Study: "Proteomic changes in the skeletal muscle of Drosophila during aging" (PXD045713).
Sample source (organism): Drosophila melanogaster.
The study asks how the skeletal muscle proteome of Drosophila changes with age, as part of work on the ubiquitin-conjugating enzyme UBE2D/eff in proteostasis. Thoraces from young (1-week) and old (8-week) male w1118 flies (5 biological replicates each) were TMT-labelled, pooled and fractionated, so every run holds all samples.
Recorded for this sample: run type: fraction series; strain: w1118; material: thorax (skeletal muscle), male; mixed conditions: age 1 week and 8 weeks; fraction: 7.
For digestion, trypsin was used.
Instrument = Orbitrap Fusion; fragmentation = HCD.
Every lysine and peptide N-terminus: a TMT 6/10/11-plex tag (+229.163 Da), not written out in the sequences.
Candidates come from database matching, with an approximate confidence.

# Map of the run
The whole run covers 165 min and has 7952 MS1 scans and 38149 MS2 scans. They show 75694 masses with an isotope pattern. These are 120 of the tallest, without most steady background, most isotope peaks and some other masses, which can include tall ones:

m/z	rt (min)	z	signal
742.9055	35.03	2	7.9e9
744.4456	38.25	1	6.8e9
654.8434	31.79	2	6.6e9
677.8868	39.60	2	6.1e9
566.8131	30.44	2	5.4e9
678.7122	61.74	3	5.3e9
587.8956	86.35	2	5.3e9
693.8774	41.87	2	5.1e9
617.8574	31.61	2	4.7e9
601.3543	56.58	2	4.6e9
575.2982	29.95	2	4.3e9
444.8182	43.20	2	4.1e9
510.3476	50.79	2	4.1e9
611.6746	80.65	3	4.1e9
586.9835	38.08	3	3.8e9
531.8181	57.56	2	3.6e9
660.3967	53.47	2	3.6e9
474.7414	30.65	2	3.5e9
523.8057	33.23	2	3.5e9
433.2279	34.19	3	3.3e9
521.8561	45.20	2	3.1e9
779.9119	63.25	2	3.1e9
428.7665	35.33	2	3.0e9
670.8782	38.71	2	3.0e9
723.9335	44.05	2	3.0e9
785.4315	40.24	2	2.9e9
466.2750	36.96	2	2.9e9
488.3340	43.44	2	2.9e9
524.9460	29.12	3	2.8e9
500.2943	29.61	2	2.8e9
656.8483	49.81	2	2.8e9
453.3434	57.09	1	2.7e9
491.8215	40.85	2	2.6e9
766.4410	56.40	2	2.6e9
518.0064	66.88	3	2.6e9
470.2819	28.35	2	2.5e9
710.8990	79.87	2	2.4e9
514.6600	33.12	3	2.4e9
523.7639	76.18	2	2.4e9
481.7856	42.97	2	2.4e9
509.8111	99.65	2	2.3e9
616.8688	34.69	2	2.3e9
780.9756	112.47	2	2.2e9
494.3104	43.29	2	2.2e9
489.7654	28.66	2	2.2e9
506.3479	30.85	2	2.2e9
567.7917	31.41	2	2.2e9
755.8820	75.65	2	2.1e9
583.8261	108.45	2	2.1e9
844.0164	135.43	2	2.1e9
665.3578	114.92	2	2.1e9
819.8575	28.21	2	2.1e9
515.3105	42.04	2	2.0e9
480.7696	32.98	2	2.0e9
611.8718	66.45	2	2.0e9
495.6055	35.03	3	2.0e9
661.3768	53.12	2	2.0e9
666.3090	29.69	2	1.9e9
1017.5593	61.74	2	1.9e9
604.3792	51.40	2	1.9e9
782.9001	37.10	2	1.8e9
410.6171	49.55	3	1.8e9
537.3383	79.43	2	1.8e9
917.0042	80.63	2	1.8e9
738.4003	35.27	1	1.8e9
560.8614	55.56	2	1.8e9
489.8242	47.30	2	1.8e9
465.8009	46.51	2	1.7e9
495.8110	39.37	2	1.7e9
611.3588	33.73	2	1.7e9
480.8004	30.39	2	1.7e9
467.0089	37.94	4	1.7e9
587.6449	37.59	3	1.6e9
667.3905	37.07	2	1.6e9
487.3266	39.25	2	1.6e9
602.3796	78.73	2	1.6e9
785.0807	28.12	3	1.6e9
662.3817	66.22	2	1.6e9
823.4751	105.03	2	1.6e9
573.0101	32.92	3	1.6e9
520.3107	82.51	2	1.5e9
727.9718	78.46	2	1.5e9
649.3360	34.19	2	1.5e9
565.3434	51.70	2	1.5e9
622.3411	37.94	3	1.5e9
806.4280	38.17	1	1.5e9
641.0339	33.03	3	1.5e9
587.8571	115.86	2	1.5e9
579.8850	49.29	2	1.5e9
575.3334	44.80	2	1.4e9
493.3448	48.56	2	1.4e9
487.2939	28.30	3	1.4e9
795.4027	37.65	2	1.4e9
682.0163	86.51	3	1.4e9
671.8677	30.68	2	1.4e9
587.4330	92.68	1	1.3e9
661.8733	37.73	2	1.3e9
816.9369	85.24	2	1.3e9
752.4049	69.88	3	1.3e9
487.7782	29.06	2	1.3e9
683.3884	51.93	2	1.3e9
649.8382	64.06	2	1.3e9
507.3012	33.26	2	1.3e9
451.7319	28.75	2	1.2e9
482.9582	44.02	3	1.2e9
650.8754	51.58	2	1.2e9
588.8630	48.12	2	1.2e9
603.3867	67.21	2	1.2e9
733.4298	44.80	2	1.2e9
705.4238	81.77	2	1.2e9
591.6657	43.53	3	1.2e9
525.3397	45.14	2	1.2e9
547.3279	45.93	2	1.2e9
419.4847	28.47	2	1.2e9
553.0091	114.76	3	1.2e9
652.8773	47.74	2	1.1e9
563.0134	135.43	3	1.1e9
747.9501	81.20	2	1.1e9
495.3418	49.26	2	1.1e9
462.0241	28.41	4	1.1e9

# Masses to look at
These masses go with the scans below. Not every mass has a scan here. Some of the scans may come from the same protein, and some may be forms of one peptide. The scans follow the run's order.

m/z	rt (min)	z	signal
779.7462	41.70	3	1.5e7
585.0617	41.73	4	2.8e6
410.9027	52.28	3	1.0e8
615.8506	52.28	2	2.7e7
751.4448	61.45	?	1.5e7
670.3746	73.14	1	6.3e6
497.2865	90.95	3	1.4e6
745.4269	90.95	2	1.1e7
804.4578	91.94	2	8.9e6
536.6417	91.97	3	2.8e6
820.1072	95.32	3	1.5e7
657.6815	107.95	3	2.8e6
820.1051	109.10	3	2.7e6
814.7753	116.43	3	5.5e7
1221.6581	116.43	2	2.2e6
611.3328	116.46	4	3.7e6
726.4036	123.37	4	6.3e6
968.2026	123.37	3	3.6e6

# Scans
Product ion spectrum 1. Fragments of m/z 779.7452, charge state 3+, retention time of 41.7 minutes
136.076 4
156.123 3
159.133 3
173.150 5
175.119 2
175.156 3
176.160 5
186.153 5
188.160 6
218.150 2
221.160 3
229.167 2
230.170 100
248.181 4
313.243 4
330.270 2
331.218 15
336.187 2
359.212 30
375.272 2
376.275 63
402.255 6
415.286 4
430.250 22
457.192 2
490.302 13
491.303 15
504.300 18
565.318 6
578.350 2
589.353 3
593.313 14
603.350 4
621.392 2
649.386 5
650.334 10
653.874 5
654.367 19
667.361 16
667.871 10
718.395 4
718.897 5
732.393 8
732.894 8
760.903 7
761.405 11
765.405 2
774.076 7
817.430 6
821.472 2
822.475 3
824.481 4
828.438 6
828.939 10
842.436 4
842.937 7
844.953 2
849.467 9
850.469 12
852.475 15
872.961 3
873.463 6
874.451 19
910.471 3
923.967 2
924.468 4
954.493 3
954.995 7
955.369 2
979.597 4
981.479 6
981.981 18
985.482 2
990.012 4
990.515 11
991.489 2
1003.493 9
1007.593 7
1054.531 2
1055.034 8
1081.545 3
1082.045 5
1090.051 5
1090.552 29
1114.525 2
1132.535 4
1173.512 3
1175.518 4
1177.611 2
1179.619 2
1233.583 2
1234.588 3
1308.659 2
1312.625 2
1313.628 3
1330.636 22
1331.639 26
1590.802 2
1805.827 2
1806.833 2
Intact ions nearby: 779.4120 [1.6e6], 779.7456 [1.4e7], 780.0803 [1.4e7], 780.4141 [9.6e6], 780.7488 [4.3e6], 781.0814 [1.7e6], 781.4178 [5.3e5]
Interpreted peaks:
  376.275 y1 +K
  491.303 y2 +D
  654.367 y3 +Y
  817.430 y4 +Y
  874.451 y5 +G
  1003.493 y6 +E
  1132.535 y7 +E
  1233.583 y8 +T
  1330.636 y9 +P
  872.961 y11++ +GK
  954.493 y12++ +Y
  990.012 y13++ +A
  359.212 b1 +E
  430.250 b2 +A
  593.313 b3 +Y
  650.334 b4 +G
  1007.593 b5 +K
  504.300 b5++
  603.350 b7++ +PT
  667.871 b8++ +E
  732.393 b9++ +E
  760.903 b10++ +G
  842.436 b11++ +Y
  923.967 b12++ +Y
  981.479 b13++ +D
  985.482 y6-H2O
  1114.525 y7-H2O
  1312.625 y9-H2O
  331.218 a1
  402.255 a2
  565.318 a3
  979.597 a5
  774.076 p-NH3+++
  415.286 GK internal
  457.192 PTEE internal
  578.350 YGK internal
  649.386 AYGK internal
  136.076 immonium Y
  230.170 intact tag
  732.894 b9++ M+1
  761.405 b10++ M+1
  842.937 b11++ M+1
  1234.588 y8 M+1
  1313.628 y9-H2O M+1
  1331.639 y9 M+1
Putative peptide: EAYGKPTEEGYYDK
Posterior probability: 0.99
Source protein: Phosphoacetylglucosamine mutase (nst, Q9VTZ4)

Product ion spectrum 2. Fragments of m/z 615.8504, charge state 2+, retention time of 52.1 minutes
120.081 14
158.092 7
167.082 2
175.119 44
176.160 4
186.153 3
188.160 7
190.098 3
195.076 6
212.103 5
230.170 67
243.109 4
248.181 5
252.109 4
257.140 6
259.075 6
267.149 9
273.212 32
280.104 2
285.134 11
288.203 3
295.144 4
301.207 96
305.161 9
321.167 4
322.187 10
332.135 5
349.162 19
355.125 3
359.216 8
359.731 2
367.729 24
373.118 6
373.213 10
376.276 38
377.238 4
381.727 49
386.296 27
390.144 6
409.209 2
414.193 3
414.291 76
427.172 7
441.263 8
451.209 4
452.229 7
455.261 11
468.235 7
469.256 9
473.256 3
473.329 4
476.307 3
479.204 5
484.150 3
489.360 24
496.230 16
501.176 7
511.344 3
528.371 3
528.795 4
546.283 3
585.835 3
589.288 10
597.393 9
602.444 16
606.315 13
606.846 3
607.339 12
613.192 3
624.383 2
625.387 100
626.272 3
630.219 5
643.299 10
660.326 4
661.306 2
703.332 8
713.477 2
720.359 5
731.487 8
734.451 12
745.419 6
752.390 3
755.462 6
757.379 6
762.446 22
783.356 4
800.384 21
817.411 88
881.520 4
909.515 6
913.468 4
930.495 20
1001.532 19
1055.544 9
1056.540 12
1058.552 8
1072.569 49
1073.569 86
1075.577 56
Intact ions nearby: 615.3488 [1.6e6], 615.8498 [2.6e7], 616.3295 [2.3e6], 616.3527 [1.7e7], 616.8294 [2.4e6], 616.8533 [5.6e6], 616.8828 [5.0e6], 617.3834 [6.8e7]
Interpreted peaks:
  175.119 y1 +R
  322.187 y2 +F
  469.256 y3 +F
  606.315 y4 +H
  720.359 y5 +N
  817.411 y6 +P
  409.209 y6++
  930.495 y7 +I
  301.207 b1 +A
  414.291 b2 +I
  511.344 b3 +P
  625.387 b4 +N
  762.446 b5 +H
  381.727 b5++
  909.515 b6 +F
  455.261 b6++
  528.795 b7++ +F
  158.092 y1-NH3
  305.161 y2-NH3
  452.229 y3-NH3
  589.288 y4-NH3
  295.144 y4-NH3++
  703.332 y5-NH3
  800.384 y6-NH3
  913.468 y7-NH3
  745.419 b5-NH3
  373.213 b5-NH3++
  273.212 a1
  386.296 a2
  597.393 a4
  734.451 a5
  881.520 a6
  606.846 p-H2O++
  607.339 p-NH3++
  212.103 PN internal
  252.109 NH internal
  257.140 HF-CO internal
  285.134 HF internal
  349.162 PNH internal
  496.230 PNHF internal
  643.299 PNHFF internal
  120.081 immonium F
  230.170 intact tag
Putative peptide: AIPNHFFR
Posterior probability: 0.99
Source protein: Fatty acid synthase (FASN1, B7Z001)

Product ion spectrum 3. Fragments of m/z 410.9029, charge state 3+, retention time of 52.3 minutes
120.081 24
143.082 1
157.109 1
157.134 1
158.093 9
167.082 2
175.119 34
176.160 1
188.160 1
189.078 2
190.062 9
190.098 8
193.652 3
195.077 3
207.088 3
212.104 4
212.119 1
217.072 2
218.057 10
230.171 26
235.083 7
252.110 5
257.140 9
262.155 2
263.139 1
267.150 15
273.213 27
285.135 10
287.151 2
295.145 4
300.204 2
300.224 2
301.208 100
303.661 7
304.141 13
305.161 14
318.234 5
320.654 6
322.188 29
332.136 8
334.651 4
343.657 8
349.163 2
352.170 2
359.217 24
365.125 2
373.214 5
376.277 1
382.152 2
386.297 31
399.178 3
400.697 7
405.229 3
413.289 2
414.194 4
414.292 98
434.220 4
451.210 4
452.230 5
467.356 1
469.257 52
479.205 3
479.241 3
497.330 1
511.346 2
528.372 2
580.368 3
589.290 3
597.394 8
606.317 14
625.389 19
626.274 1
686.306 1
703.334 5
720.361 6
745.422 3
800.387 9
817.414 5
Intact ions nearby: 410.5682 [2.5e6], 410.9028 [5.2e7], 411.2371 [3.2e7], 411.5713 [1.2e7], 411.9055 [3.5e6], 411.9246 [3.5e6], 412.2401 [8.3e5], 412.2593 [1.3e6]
Same neutral mass as scan 2, in a different charge state and at about the same time. Shared peaks include that scan's b3, b4, y1, y2, y3, y4, y5 and y6.
Interpreted peaks:
  175.119 y1 +R
  322.188 y2 +F
  469.257 y3 +F
  606.317 y4 +H
  303.661 y4++
  720.361 y5 +N
  817.414 y6 +P
  301.208 b1 +A
  414.292 b2 +I
  511.346 b3 +P
  625.389 b4 +N
  157.109 y1-H2O
  158.093 y1-NH3
  305.161 y2-NH3
  452.230 y3-NH3
  589.290 y4-NH3
  295.145 y4-NH3++
  703.334 y5-NH3
  352.170 y5-NH3++
  800.387 y6-NH3
  400.697 y6-NH3++
  745.422 b5-NH3
  373.214 b5-NH3++
  273.213 a1
  386.297 a2
  597.394 a4
  405.229 p-NH3+++
  212.104 PN internal
  252.110 NH internal
  257.140 HF-CO internal
  285.135 HF internal
  349.163 PNH internal
  399.178 NHF internal
  120.081 immonium F
  230.171 intact tag
Putative peptide: AIPNHFFR
Posterior probability: 0.99
Source protein: Fatty acid synthase (FASN1, B7Z001)

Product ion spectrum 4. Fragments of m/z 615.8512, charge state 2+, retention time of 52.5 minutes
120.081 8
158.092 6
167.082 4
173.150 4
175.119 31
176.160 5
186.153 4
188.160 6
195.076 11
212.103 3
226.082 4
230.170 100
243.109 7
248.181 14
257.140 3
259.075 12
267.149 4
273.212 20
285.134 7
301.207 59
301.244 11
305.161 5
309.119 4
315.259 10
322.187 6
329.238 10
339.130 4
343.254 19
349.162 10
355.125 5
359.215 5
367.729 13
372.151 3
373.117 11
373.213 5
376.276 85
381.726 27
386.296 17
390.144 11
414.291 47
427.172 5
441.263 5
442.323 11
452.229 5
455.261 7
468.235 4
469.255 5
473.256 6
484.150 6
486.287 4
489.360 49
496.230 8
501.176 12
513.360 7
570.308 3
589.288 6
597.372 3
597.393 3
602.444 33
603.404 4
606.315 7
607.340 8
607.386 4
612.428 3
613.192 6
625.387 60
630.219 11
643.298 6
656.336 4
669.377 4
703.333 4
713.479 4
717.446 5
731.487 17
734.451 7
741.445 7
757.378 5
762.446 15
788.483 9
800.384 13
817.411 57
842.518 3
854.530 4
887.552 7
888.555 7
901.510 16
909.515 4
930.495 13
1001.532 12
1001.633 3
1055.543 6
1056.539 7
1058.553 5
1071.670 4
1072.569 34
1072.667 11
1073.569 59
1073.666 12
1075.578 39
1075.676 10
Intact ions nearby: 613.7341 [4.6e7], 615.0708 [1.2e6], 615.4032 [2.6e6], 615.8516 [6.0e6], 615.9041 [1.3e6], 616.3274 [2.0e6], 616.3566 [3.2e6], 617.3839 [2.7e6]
The same neutral mass as scan 3, in a different charge state and at about the same time. Recurring here: that scan's b1, b2, b4, y1, y2, y3, y4 and y6.
Interpreted peaks:
  175.119 y1 +R
  322.187 y2 +F
  469.255 y3 +F
  606.315 y4 +H
  817.411 y6 +PN
  930.495 y7 +I
  301.207 b1 +A
  414.291 b2 +I
  625.387 b4 +PN
  762.446 b5 +H
  381.726 b5++
  909.515 b6 +F
  455.261 b6++
  158.092 y1-NH3
  305.161 y2-NH3
  452.229 y3-NH3
  589.288 y4-NH3
  703.333 y5-NH3
  800.384 y6-NH3
  373.213 b5-NH3++
  273.212 a1
  386.296 a2
  597.393 a4
  734.451 a5
  607.340 p-NH3++
  349.162 PNH internal
  496.230 PNHF internal
  643.298 PNHFF internal
  120.081 immonium F
  230.170 intact tag
Putative peptide: AIPNHFFR
Posterior probability: 0.99
Source protein: Fatty acid synthase (FASN1, B7Z001)

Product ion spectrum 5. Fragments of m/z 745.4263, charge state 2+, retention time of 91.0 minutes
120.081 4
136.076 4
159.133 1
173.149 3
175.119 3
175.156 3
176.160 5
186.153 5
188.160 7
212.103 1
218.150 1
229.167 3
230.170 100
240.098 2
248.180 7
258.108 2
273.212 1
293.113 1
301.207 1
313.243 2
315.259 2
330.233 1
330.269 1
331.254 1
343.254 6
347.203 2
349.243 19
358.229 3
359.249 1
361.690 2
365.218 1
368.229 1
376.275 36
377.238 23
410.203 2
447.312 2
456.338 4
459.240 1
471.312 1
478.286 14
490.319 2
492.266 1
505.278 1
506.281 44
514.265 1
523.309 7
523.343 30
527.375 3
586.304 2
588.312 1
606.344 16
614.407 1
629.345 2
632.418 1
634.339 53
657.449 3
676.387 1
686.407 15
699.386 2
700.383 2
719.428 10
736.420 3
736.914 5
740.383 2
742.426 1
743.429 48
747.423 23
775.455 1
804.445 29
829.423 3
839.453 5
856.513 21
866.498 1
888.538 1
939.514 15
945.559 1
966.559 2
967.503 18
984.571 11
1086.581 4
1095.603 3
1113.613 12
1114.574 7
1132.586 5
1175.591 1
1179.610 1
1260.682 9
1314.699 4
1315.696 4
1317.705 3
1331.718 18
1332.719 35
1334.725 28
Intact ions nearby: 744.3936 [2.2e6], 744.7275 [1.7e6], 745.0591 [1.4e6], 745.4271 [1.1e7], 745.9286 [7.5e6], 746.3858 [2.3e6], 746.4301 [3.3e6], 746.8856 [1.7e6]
Interpreted peaks:
  376.275 y1 +K
  523.343 y2 +F
  686.407 y3 +Y
  743.429 y4 +G
  856.513 y5 +L
  984.571 y6 +Q
  1113.613 y7 +E
  377.238 b1 +F
  506.281 b2 +E
  634.339 b3 +Q
  747.423 b4 +L
  804.445 b5 +G
  967.503 b6 +Y
  1114.574 b7 +F
  359.249 y1-NH3
  1095.603 y7-H2O
  349.243 a1
  478.286 a2
  606.344 a3
  719.428 a4
  939.514 a6
  1086.581 a7
  736.420 p-H2O++
  736.914 p-NH3++
  240.098 EQ-H2O internal
  258.108 EQ internal
  120.081 immonium F
  136.076 immonium Y
  230.170 intact tag
Putative peptide: FEQLGYFK
Posterior probability: 0.99
Source protein: RE66124p (CG13657, Q8SZQ8)

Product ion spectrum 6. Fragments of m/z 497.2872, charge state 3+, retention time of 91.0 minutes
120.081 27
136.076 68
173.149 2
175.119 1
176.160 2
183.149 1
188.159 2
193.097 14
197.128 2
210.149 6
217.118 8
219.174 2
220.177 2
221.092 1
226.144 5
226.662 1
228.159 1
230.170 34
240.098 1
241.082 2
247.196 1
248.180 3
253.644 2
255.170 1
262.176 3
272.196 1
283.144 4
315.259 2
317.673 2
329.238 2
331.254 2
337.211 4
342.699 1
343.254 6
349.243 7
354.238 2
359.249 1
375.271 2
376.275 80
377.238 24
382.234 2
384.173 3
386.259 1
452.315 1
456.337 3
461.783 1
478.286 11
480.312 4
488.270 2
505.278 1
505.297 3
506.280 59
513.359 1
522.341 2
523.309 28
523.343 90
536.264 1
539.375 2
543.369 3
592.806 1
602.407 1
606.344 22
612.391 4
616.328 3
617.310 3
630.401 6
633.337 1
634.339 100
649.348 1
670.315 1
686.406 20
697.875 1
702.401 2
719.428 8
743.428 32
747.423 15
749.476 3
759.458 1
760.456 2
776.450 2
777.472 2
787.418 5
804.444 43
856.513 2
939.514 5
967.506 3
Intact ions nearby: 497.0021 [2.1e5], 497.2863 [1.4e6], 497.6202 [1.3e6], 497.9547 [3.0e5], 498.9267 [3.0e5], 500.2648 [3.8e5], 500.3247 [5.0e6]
The same neutral mass as scan 5, in a different charge state and at about the same time. The peaks in common include scan 5's b4, b5, b6, y1, y2, y3, y4 and y5.
Interpreted peaks:
  376.275 y1 +K
  523.343 y2 +F
  262.176 y2++
  686.406 y3 +Y
  743.428 y4 +G
  856.513 y5 +L
  377.238 b1 +F
  506.280 b2 +E
  634.339 b3 +Q
  747.423 b4 +L
  804.444 b5 +G
  967.506 b6 +Y
  359.249 y1-NH3
  488.270 b2-H2O
  616.328 b3-H2O
  617.310 b3-NH3
  787.418 b5-NH3
  349.243 a1
  478.286 a2
  606.344 a3
  719.428 a4
  776.450 a5
  939.514 a6
  193.097 GY-CO internal
  221.092 GY internal
  120.081 immonium F
  136.076 immonium Y
  230.170 intact tag
Putative peptide: FEQLGYFK
Posterior probability: 0.99
Source protein: RE66124p (CG13657, Q8SZQ8)

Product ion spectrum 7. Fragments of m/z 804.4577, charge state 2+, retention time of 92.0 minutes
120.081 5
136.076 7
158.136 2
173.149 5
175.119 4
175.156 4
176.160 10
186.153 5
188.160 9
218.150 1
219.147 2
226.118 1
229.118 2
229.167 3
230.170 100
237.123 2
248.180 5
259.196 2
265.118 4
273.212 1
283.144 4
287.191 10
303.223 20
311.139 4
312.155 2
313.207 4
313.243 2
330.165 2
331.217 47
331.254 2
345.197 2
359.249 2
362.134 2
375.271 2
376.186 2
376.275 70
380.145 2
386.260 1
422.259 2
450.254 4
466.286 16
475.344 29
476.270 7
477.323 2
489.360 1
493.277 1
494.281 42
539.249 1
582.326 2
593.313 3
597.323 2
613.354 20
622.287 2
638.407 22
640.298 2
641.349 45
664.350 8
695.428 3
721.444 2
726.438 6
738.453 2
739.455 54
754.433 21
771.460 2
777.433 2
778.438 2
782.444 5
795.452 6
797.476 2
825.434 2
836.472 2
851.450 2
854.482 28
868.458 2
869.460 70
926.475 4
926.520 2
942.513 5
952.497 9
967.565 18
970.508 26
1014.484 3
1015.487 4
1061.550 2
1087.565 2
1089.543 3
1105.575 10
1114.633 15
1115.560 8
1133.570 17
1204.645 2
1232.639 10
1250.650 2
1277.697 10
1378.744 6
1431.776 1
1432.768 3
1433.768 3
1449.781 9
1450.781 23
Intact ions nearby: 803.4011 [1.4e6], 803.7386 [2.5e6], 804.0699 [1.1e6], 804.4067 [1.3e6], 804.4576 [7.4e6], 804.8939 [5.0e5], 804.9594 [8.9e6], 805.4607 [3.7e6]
Interpreted peaks:
  376.275 y1 +K
  475.344 y2 +V
  638.407 y3 +Y
  739.455 y4 +T
  854.482 y5 +D
  967.565 y6 +L
  1114.633 y7 +F
  1277.697 y8 +Y
  331.217 b1 +T
  494.281 b2 +Y
  641.349 b3 +F
  754.433 b4 +L
  869.460 b5 +D
  970.508 b6 +T
  1133.570 b7 +Y
  1232.639 b8 +V
  359.249 y1-NH3
  721.444 y4-H2O
  836.472 y5-H2O
  476.270 b2-H2O
  851.450 b5-H2O
  952.497 b6-H2O
  1115.560 b7-H2O
  303.223 a1
  466.286 a2
  613.354 a3
  726.438 a4
  942.513 a6
  1105.575 a7
  1204.645 a8
  795.452 p-H2O++
  229.118 LD internal
  237.123 TY-CO internal
  265.118 TY internal
  283.144 YF-CO internal
  311.139 YF internal
  312.155 LDT-H2O internal
  330.165 LDT internal
  362.134 DTY-H2O internal
  376.186 FLD internal
  380.145 DTY internal
  539.249 YFLD internal
  120.081 immonium F
  136.076 immonium Y
  230.170 intact tag
Putative peptide: TYFLDTYVK
Posterior probability: 0.99
Source protein: RE66124p (CG13657, Q8SZQ8)
Another precursor seems to contribute: DTFAIQNDFLPQEEEQVR, 3+, precursor 803.40. Ions: y1 175.119, b3 593.313, b4 664.350, b5 777.433, y8 1014.484

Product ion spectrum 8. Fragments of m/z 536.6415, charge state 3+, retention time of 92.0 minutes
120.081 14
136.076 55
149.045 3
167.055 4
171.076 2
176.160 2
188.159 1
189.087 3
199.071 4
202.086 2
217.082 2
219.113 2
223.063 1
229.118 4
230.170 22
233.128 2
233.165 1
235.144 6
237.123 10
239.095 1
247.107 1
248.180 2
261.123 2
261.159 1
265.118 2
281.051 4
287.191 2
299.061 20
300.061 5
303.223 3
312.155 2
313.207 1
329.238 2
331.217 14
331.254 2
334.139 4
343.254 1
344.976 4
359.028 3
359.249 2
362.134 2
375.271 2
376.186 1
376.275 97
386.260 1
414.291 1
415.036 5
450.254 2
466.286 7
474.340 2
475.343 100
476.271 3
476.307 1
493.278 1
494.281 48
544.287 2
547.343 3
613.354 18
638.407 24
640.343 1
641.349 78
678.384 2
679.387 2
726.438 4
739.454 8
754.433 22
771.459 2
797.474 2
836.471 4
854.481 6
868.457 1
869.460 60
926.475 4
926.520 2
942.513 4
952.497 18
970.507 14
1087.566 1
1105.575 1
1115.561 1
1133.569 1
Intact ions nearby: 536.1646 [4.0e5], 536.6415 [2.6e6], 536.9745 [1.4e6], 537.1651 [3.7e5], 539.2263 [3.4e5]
Same neutral mass as scan 7, in a different charge state and at about the same time. Recurring here: scan 7's b5, b6, b7, y1, y2, y3, y4 and y5.
Interpreted peaks:
  376.275 y1 +K
  475.343 y2 +V
  638.407 y3 +Y
  739.454 y4 +T
  854.481 y5 +D
  331.217 b1 +T
  494.281 b2 +Y
  641.349 b3 +F
  754.433 b4 +L
  869.460 b5 +D
  970.507 b6 +T
  1133.569 b7 +Y
  359.249 y1-NH3
  836.471 y5-H2O
  476.271 b2-H2O
  952.497 b6-H2O
  1115.561 b7-H2O
  303.223 a1
  466.286 a2
  613.354 a3
  726.438 a4
  942.513 a6
  1105.575 a7
  189.087 DT-CO internal
  199.071 DT-H2O internal
  217.082 DT internal
  229.118 LD internal
  233.165 FL-CO internal
  237.123 TY-CO internal
  247.107 TY-H2O internal
  261.159 FL internal
  265.118 TY internal
  376.186 FLD internal
  120.081 immonium F
  136.076 immonium Y
  230.170 intact tag
Putative peptide: TYFLDTYVK
Posterior probability: 0.99
Source protein: RE66124p (CG13657, Q8SZQ8)

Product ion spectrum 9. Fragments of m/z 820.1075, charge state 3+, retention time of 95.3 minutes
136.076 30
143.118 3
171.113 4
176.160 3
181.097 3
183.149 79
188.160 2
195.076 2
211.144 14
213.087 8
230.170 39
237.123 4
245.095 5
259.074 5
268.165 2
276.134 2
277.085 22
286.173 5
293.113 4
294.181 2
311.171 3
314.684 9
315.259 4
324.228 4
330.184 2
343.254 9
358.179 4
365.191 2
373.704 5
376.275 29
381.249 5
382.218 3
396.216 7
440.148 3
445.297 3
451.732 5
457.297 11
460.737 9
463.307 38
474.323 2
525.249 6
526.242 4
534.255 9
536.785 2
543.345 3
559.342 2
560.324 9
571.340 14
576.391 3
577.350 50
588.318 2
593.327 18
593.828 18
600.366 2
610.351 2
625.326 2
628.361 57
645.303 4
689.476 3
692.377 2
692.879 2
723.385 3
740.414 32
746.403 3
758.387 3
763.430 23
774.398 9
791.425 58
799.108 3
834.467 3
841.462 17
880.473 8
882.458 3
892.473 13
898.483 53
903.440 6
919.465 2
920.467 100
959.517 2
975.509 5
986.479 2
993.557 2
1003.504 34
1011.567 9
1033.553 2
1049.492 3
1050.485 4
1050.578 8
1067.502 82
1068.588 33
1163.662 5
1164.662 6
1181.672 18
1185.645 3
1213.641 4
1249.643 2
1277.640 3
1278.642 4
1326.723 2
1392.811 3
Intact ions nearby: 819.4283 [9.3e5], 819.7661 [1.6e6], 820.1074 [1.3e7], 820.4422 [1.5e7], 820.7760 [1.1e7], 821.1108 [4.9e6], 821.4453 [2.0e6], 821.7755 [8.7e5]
Interpreted peaks:
  376.275 y1 +K
  463.307 y2 +S
  577.350 y3 +N
  740.414 y4 +Y
  841.462 y5 +T
  898.483 y6 +G
  1011.567 y7 +L
  1068.588 y8 +G
  1181.672 y9 +L
  343.254 b1 +L
  457.297 b2 +N
  571.340 b3 +N
  628.361 b4 +G
  791.425 b5 +Y
  920.467 b6 +E
  1067.502 b7 +M[Oxidation]
  1277.640 b9 +PI
  445.297 y2-H2O
  559.342 y3-H2O
  560.324 y3-NH3
  723.385 y4-NH3
  880.473 y6-H2O
  993.557 y7-H2O
  1050.578 y8-H2O
  1163.662 y9-H2O
  610.351 b4-H2O
  774.398 b5-NH3
  903.440 b6-NH3
  1003.504 b7-CH4SO
  1049.492 b7-H2O
  1050.485 b7-NH3
  1213.641 b9-CH4SO
  1326.723 b10-CH4SO
  315.259 a1
  543.345 a3
  600.366 a4
  763.430 a5
  892.473 a6
  1249.643 a9
  143.118 LG-CO internal
  171.113 LG internal
  183.149 PI-CO internal
  211.144 PI internal
  245.095 M[Oxidation]P internal
  259.074 EM[Oxidation]-H2O internal
  277.085 EM[Oxidation] internal
  293.113 YE internal
  324.228 PIL internal
  358.179 M[Oxidation]PI internal
  381.249 PILG internal
  440.148 YEM[Oxidation] internal
  136.076 immonium Y
  230.170 intact tag
  1164.662 y9-H2O M+1
  1278.642 b9 M+1
Putative peptide: LNNGYEM[Oxidation]PILGLGTYNSK
Posterior probability: 0.99
Source protein: RH46018p (Ar2, Q8SXE8)

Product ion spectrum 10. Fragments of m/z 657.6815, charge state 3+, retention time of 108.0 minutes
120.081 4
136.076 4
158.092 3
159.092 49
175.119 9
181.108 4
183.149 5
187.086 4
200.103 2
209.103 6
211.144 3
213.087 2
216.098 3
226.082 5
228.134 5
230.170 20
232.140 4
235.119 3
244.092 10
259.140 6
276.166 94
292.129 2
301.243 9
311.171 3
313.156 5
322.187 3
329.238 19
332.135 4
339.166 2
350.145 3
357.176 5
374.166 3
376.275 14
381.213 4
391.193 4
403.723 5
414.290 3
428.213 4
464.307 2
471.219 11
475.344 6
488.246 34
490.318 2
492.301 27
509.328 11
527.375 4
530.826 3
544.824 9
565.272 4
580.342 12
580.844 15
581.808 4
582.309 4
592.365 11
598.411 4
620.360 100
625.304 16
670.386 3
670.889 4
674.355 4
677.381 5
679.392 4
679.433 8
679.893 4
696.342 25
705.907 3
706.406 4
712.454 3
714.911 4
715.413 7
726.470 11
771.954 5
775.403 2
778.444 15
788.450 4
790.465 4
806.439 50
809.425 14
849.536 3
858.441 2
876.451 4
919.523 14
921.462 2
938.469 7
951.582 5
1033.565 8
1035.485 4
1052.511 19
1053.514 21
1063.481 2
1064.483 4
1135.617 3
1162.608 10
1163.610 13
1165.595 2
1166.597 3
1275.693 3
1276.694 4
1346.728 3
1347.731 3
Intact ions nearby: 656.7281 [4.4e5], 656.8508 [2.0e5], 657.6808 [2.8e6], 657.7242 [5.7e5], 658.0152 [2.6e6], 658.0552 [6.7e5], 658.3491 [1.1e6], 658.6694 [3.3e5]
Interpreted peaks:
  175.119 y1 +R
  276.166 y2 +T
  391.193 y3 +D
  488.246 y4 +P
  625.304 y5 +H
  313.156 y5++
  696.342 y6 +A
  809.425 y7 +L
  938.469 y8 +E
  1052.511 y9 +N
  1165.595 y10 +I
  329.238 b1 +V
  492.301 b2 +Y
  620.360 b3 +Q
  806.439 b4 +W
  919.523 b5 +I
  1033.565 b6 +N
  1162.608 b7 +E
  1275.693 b8 +L
  1346.728 b9 +A
  158.092 y1-NH3
  259.140 y2-NH3
  374.166 y3-NH3
  471.219 y4-NH3
  1035.485 y9-NH3
  301.243 a1
  464.307 a2
  592.365 a3
  778.444 a4
  181.108 AH-CO internal
  209.103 AH internal
  213.087 PD internal
  216.098 NE-CO internal
  226.082 NE-H2O internal
  228.134 IN internal
  235.119 HP internal
  244.092 NE internal
  292.129 YQ internal
  322.187 LAH internal
  339.166 INE-H2O internal
  350.145 HPD internal
  357.176 INE internal
  428.213 NELA internal
  136.076 immonium Y
  159.092 immonium W
  230.170 intact tag
  1053.514 y9 M+1
  1163.610 b7 M+1
  1166.597 y10 M+1
  1276.694 b8 M+1
  1347.731 b9 M+1
Putative peptide: VYQWINELAHPDTR
Posterior probability: 0.99
Source protein: CCR4-NOT transcription complex subunit 9 (Rcd-1, Q7JVP2)

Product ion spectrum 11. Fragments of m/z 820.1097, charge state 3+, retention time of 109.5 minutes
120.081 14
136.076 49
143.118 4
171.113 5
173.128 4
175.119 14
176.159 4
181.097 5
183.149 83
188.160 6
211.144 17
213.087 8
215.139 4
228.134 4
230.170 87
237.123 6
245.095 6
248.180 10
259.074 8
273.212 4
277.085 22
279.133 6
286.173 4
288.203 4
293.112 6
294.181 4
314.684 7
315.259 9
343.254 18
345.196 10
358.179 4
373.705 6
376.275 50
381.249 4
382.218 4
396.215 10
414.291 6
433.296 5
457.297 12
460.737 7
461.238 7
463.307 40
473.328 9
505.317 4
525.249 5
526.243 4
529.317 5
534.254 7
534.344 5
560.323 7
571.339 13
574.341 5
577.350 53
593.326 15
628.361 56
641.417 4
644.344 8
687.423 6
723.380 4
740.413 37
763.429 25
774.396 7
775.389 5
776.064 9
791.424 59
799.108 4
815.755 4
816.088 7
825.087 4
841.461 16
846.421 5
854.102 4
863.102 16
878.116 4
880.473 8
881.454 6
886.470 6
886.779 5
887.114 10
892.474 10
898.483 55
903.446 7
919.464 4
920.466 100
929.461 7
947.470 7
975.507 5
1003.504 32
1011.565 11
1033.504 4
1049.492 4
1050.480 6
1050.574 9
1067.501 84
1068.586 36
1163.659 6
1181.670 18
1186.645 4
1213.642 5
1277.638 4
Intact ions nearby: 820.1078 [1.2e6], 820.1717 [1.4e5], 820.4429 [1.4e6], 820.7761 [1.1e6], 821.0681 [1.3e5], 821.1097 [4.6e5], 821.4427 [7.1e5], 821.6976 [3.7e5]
The same precursor as scan 9, but 14 min later. Recurring here: scan 9's y2, y3, y4, y5, y6, y7, y8 and y9.
Interpreted peaks:
  376.275 y1 +K
  463.307 y2 +S
  577.350 y3 +N
  740.413 y4 +Y
  841.461 y5 +T
  898.483 y6 +G
  1011.565 y7 +L
  1068.586 y8 +G
  1181.670 y9 +L
  343.254 b1 +L
  457.297 b2 +N
  571.339 b3 +N
  628.361 b4 +G
  791.424 b5 +Y
  920.466 b6 +E
  1067.501 b7 +M[Oxidation]
  1277.638 b9 +PI
  560.323 y3-NH3
  723.380 y4-NH3
  880.473 y6-H2O
  881.454 y6-NH3
  1050.574 y8-H2O
  1163.659 y9-H2O
  774.396 b5-NH3
  903.446 b6-NH3
  1003.504 b7-CH4SO
  1049.492 b7-H2O
  1050.480 b7-NH3
  1213.642 b9-CH4SO
  315.259 a1
  763.429 a5
  892.474 a6
  143.118 LG-CO internal
  171.113 LG internal
  183.149 PI-CO internal
  211.144 PI internal
  228.134 GLG internal
  245.095 M[Oxidation]P internal
  259.074 EM[Oxidation]-H2O internal
  277.085 EM[Oxidation] internal
  293.112 YE internal
  358.179 M[Oxidation]PI internal
  381.249 PILG internal
  136.076 immonium Y
  230.170 intact tag
Putative peptide: LNNGYEM[Oxidation]PILGLGTYNSK
Posterior probability: 0.99
Source protein: RH46018p (Ar2, Q8SXE8)

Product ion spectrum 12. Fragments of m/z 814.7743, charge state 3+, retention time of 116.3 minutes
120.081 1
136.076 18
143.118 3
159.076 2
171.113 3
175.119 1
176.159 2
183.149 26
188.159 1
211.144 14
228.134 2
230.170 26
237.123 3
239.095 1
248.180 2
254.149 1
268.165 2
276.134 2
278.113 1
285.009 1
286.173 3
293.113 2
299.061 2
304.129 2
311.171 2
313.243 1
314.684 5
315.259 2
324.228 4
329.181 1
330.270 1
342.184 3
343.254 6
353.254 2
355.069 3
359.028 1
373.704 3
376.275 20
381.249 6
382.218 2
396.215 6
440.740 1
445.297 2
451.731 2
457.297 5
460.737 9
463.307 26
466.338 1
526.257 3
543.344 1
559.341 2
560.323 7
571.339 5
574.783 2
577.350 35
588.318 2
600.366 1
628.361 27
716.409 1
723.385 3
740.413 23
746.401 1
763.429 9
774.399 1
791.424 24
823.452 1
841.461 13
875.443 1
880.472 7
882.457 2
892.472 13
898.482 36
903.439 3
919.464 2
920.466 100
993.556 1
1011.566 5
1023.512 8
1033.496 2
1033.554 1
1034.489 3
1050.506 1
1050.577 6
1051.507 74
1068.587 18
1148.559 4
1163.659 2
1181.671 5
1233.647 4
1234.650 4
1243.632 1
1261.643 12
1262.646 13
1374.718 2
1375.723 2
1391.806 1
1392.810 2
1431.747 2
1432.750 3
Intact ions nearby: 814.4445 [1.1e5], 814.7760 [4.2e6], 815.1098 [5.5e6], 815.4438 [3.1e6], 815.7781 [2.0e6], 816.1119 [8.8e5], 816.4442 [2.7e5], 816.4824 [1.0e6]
Relative to scan 9, the neutral mass is about 16.00 Da lighter. Recurring here: that scan's y2, y3, y4, y5, y6, y7, y8 and y9. Moved by the same mass: that scan's b7 to 1051.507, b9 to 1261.643.
Interpreted peaks:
  376.275 y1 +K
  463.307 y2 +S
  577.350 y3 +N
  740.413 y4 +Y
  841.461 y5 +T
  898.482 y6 +G
  1011.566 y7 +L
  1068.587 y8 +G
  1181.671 y9 +L
  1391.806 y11 +PI
  343.254 b1 +L
  457.297 b2 +N
  571.339 b3 +N
  628.361 b4 +G
  791.424 b5 +Y
  920.466 b6 +E
  1051.507 b7 +M
  1148.559 b8 +P
  1261.643 b9 +I
  1374.718 b10 +L
  1431.747 b11 +G
  445.297 y2-H2O
  559.341 y3-H2O
  560.323 y3-NH3
  723.385 y4-NH3
  823.452 y5-H2O
  880.472 y6-H2O
  440.740 y6-H2O++
  993.556 y7-H2O
  1050.577 y8-H2O
  1163.659 y9-H2O
  774.399 b5-NH3
  903.439 b6-NH3
  1033.496 b7-H2O
  1034.489 b7-NH3
  1243.632 b9-H2O
  315.259 a1
  543.344 a3
  600.366 a4
  763.429 a5
  892.472 a6
  1023.512 a7
  1233.647 a9
  143.118 LG-CO internal
  159.076 GT internal
  171.113 LG internal
  183.149 PI-CO internal
  211.144 PI internal
  228.134 GLG internal
  278.113 YN internal
  293.113 YE internal
  324.228 PIL internal
  329.181 GLGT internal
  342.184 MPI internal
  381.249 PILG internal
  136.076 immonium Y
  230.170 intact tag
  1234.650 a9 M+1
  1262.646 b9 M+1
  1375.723 b10 M+1
  1392.810 y11 M+1
  1432.750 b11 M+1
Putative peptide: LNNGYEMPILGLGTYNSK
Posterior probability: 0.99
Source protein: RH46018p (Ar2, Q8SXE8)

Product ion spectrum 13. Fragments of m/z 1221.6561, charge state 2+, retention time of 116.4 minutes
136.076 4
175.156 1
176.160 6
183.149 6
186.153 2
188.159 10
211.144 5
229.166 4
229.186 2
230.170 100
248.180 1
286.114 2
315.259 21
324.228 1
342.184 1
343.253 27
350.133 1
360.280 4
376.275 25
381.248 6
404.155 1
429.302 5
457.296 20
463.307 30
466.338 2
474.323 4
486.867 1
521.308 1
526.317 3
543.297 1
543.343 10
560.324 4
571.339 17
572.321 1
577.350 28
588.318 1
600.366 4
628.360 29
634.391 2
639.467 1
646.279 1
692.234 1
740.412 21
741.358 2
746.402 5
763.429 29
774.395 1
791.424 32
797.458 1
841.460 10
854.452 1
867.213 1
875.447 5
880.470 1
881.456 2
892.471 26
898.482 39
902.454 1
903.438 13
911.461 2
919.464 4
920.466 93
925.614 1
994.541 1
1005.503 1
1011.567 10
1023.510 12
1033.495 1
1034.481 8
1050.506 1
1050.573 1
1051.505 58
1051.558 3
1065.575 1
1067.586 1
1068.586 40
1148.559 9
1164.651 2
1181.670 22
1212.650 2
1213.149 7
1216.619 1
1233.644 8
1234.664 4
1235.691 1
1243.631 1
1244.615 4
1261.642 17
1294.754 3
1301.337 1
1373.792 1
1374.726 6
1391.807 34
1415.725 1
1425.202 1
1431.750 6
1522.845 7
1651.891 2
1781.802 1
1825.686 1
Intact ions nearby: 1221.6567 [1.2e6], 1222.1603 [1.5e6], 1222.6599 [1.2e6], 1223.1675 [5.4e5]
The same neutral mass as scan 12, at another charge and at about the same time. Shared peaks include that scan's y3, y4, y5, y6, y7, y8, y9 and y11.
Interpreted peaks:
  376.275 y1 +K
  463.307 y2 +S
  577.350 y3 +N
  740.412 y4 +Y
  841.460 y5 +T
  898.482 y6 +G
  1011.567 y7 +L
  1068.586 y8 +G
  1181.670 y9 +L
  1294.754 y10 +I
  1391.807 y11 +P
  1522.845 y12 +M
  1651.891 y13 +E
  343.253 b1 +L
  457.296 b2 +N
  571.339 b3 +N
  628.360 b4 +G
  791.424 b5 +Y
  920.466 b6 +E
  1051.505 b7 +M
  1148.559 b8 +P
  1261.642 b9 +I
  1374.726 b10 +L
  1431.750 b11 +G
  560.324 y3-NH3
  880.470 y6-H2O
  881.456 y6-NH3
  994.541 y7-NH3
  1050.573 y8-H2O
  1051.558 y8-NH3
  1164.651 y9-NH3
  1373.792 y11-H2O
  774.395 b5-NH3
  902.454 b6-H2O
  903.438 b6-NH3
  1033.495 b7-H2O
  1034.481 b7-NH3
  1243.631 b9-H2O
  1244.615 b9-NH3
  315.259 a1
  429.302 a2
  543.343 a3
  600.366 a4
  763.429 a5
  892.471 a6
  1023.510 a7
  1233.644 a9
  1212.650 p-H2O++
  1213.149 p-NH3++
  183.149 PI-CO internal
  211.144 PI internal
  286.114 NNG internal
  324.228 PIL internal
  342.184 MPI internal
  350.133 GYE internal
  381.248 PILG internal
  136.076 immonium Y
  230.170 intact tag
Putative peptide: LNNGYEMPILGLGTYNSK
Posterior probability: 0.99
Source protein: RH46018p (Ar2, Q8SXE8)

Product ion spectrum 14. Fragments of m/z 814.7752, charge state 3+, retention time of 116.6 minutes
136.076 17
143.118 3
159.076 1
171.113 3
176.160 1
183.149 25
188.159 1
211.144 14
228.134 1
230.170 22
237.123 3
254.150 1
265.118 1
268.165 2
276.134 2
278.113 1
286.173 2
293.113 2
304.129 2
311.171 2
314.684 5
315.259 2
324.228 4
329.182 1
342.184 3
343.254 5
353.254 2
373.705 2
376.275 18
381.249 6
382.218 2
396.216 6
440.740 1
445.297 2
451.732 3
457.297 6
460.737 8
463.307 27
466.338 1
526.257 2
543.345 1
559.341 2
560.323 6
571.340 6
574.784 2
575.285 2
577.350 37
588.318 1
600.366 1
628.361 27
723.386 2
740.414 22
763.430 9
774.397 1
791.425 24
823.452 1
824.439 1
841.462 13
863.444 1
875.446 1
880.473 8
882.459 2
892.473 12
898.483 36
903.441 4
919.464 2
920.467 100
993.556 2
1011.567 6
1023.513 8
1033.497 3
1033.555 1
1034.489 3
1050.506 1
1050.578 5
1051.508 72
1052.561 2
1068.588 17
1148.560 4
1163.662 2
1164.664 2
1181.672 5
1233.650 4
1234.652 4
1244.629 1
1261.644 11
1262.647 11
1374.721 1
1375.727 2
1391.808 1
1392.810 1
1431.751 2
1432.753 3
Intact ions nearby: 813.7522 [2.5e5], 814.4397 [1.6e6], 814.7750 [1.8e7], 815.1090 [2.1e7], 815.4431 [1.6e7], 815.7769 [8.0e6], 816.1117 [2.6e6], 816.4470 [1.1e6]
Same precursor as scan 12 and at about the same time. Shared peaks include scan 12's y3, y4, y5, y6, y7, y8, y9 and y11.
Interpreted peaks:
  376.275 y1 +K
  463.307 y2 +S
  577.350 y3 +N
  740.414 y4 +Y
  841.462 y5 +T
  898.483 y6 +G
  1011.567 y7 +L
  1068.588 y8 +G
  1181.672 y9 +L
  1391.808 y11 +PI
  343.254 b1 +L
  457.297 b2 +N
  571.340 b3 +N
  628.361 b4 +G
  791.425 b5 +Y
  920.467 b6 +E
  1051.508 b7 +M
  1148.560 b8 +P
  1261.644 b9 +I
  1374.721 b10 +L
  1431.751 b11 +G
  445.297 y2-H2O
  559.341 y3-H2O
  560.323 y3-NH3
  723.386 y4-NH3
  823.452 y5-H2O
  824.439 y5-NH3
  880.473 y6-H2O
  440.740 y6-H2O++
  993.556 y7-H2O
  1050.578 y8-H2O
  1163.662 y9-H2O
  774.397 b5-NH3
  903.441 b6-NH3
  1033.497 b7-H2O
  1034.489 b7-NH3
  1244.629 b9-NH3
  315.259 a1
  543.345 a3
  600.366 a4
  763.430 a5
  892.473 a6
  1023.513 a7
  1233.650 a9
  143.118 LG-CO internal
  159.076 GT internal
  171.113 LG internal
  183.149 PI-CO internal
  211.144 PI internal
  228.134 GLG internal
  237.123 TY-CO internal
  265.118 TY internal
  278.113 YN internal
  293.113 YE internal
  324.228 PIL internal
  329.182 GLGT internal
  342.184 MPI internal
  381.249 PILG internal
  136.076 immonium Y
  230.170 intact tag
  1164.664 y9-H2O M+1
  1234.652 a9 M+1
  1262.647 b9 M+1
  1375.727 b10 M+1
  1392.810 y11 M+1
  1432.753 b11 M+1
Putative peptide: LNNGYEMPILGLGTYNSK
Posterior probability: 0.99
Source protein: RH46018p (Ar2, Q8SXE8)

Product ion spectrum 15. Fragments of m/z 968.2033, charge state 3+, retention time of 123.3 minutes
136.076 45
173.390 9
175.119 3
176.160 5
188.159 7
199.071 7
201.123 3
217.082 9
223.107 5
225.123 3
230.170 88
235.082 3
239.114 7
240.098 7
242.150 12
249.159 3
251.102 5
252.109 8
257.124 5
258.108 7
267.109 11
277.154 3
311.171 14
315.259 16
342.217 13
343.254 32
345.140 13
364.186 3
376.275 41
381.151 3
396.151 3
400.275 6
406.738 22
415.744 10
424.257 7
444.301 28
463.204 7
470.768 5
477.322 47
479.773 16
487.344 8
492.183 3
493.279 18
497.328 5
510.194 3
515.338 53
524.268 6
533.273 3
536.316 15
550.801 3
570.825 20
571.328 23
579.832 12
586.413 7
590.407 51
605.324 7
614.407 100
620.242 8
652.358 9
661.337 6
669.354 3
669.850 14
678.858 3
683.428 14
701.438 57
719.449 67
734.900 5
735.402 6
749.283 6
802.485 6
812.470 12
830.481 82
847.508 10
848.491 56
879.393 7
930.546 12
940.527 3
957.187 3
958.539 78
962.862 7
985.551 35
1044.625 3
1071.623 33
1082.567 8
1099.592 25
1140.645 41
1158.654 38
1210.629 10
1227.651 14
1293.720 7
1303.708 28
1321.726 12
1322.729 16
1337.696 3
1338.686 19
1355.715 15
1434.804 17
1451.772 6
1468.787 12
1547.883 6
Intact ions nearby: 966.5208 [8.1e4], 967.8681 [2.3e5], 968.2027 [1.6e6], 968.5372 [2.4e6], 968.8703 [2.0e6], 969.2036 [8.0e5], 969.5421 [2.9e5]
Interpreted peaks:
  376.275 y1 +K
  477.322 y2 +T
  590.407 y3 +L
  719.449 y4 +E
  848.491 y5 +E
  985.551 y6 +H
  493.279 y6++
  1099.592 y7 +N
  1227.651 y8 +Q
  1355.715 y9 +Q
  1468.787 y10 +I
  734.900 y10++
  343.254 b1 +L
  444.301 b2 +T
  515.338 b3 +A
  614.407 b4 +V
  701.438 b5 +S
  830.481 b6 +E
  958.539 b7 +Q
  1071.623 b8 +L
  1158.654 b9 +S
  1321.726 b10 +Y
  1434.804 b11 +I
  1547.883 b12 +I
  415.744 y5-H2O++
  1082.567 y7-NH3
  1210.629 y8-NH3
  605.324 y8-H2O++
  1337.696 y9-H2O
  1338.686 y9-NH3
  669.354 y9-H2O++
  669.850 y9-NH3++
  1451.772 y10-NH3
  497.328 b3-H2O
  683.428 b5-H2O
  812.470 b6-H2O
  940.527 b7-H2O
  1140.645 b9-H2O
  1303.708 b10-H2O
  315.259 a1
  487.344 a3
  586.413 a4
  802.485 a6
  930.546 a7
  1293.720 a10
  199.071 SE-H2O internal
  201.123 LS internal
  217.082 SE internal
  223.107 SY-CO internal
  239.114 HE-CO internal
  240.098 EQ-H2O internal
  242.150 QL internal
  249.159 YI-CO internal
  251.102 SY internal
  252.109 NH internal
  257.124 QQ internal
  258.108 EQ internal
  267.109 HE internal
  277.154 YI internal
  345.140 SEQ internal
  364.186 LSY internal
  381.151 NHE internal
  396.151 HEE internal
  510.194 NHEE internal
  136.076 immonium Y
  230.170 intact tag
  735.402 y10++ M+1
  1322.729 b10 M+1
Putative peptide: LTAVSEQLSYIIQQNHEELTK
Posterior probability: 0.99
Source protein: SD16942p (BEAF-32-RA, D0IQ89)

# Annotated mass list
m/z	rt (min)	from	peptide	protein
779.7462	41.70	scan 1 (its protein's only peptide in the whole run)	EAYGKPTEEGYYDK	nst (rests on one peptide)
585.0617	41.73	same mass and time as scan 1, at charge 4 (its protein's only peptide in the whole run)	EAYGKPTEEGYYDK	nst (rests on one peptide)
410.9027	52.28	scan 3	AIPNHFFR	FASN1
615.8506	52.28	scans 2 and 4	AIPNHFFR	FASN1
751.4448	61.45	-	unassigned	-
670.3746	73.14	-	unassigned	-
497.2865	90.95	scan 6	FEQLGYFK	RE66124p (Q8SZQ8)
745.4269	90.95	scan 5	FEQLGYFK	RE66124p (Q8SZQ8)
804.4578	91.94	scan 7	TYFLDTYVK	RE66124p (Q8SZQ8)
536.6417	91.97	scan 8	TYFLDTYVK	RE66124p (Q8SZQ8)
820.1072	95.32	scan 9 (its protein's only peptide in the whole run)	LNNGYEM[Oxidation]PILGLGTYNSK	Ar2 (rests on one peptide)
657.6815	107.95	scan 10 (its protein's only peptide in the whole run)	VYQWINELAHPDTR	Rcd-1 (rests on one peptide)
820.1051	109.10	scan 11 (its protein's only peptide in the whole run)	LNNGYEM[Oxidation]PILGLGTYNSK	Ar2 (rests on one peptide)
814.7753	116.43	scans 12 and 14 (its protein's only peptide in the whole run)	LNNGYEMPILGLGTYNSK	Ar2 (rests on one peptide)
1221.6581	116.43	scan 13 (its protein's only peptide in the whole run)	LNNGYEMPILGLGTYNSK	Ar2 (rests on one peptide)
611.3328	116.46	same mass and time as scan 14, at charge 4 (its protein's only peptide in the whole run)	LNNGYEMPILGLGTYNSK	Ar2 (rests on one peptide)
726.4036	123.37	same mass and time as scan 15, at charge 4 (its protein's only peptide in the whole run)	LTAVSEQLSYIIQQNHEELTK	BEAF-32-RA (rests on one peptide)
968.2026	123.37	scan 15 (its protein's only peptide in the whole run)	LTAVSEQLSYIIQQNHEELTK	BEAF-32-RA (rests on one peptide)

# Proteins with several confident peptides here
- Scans 5, 6, 7 and 8: 2 peptides of RE66124p (CG13657, Q8SZQ8). These scans cover residues 396-404 and 413-420 of its 422 residues.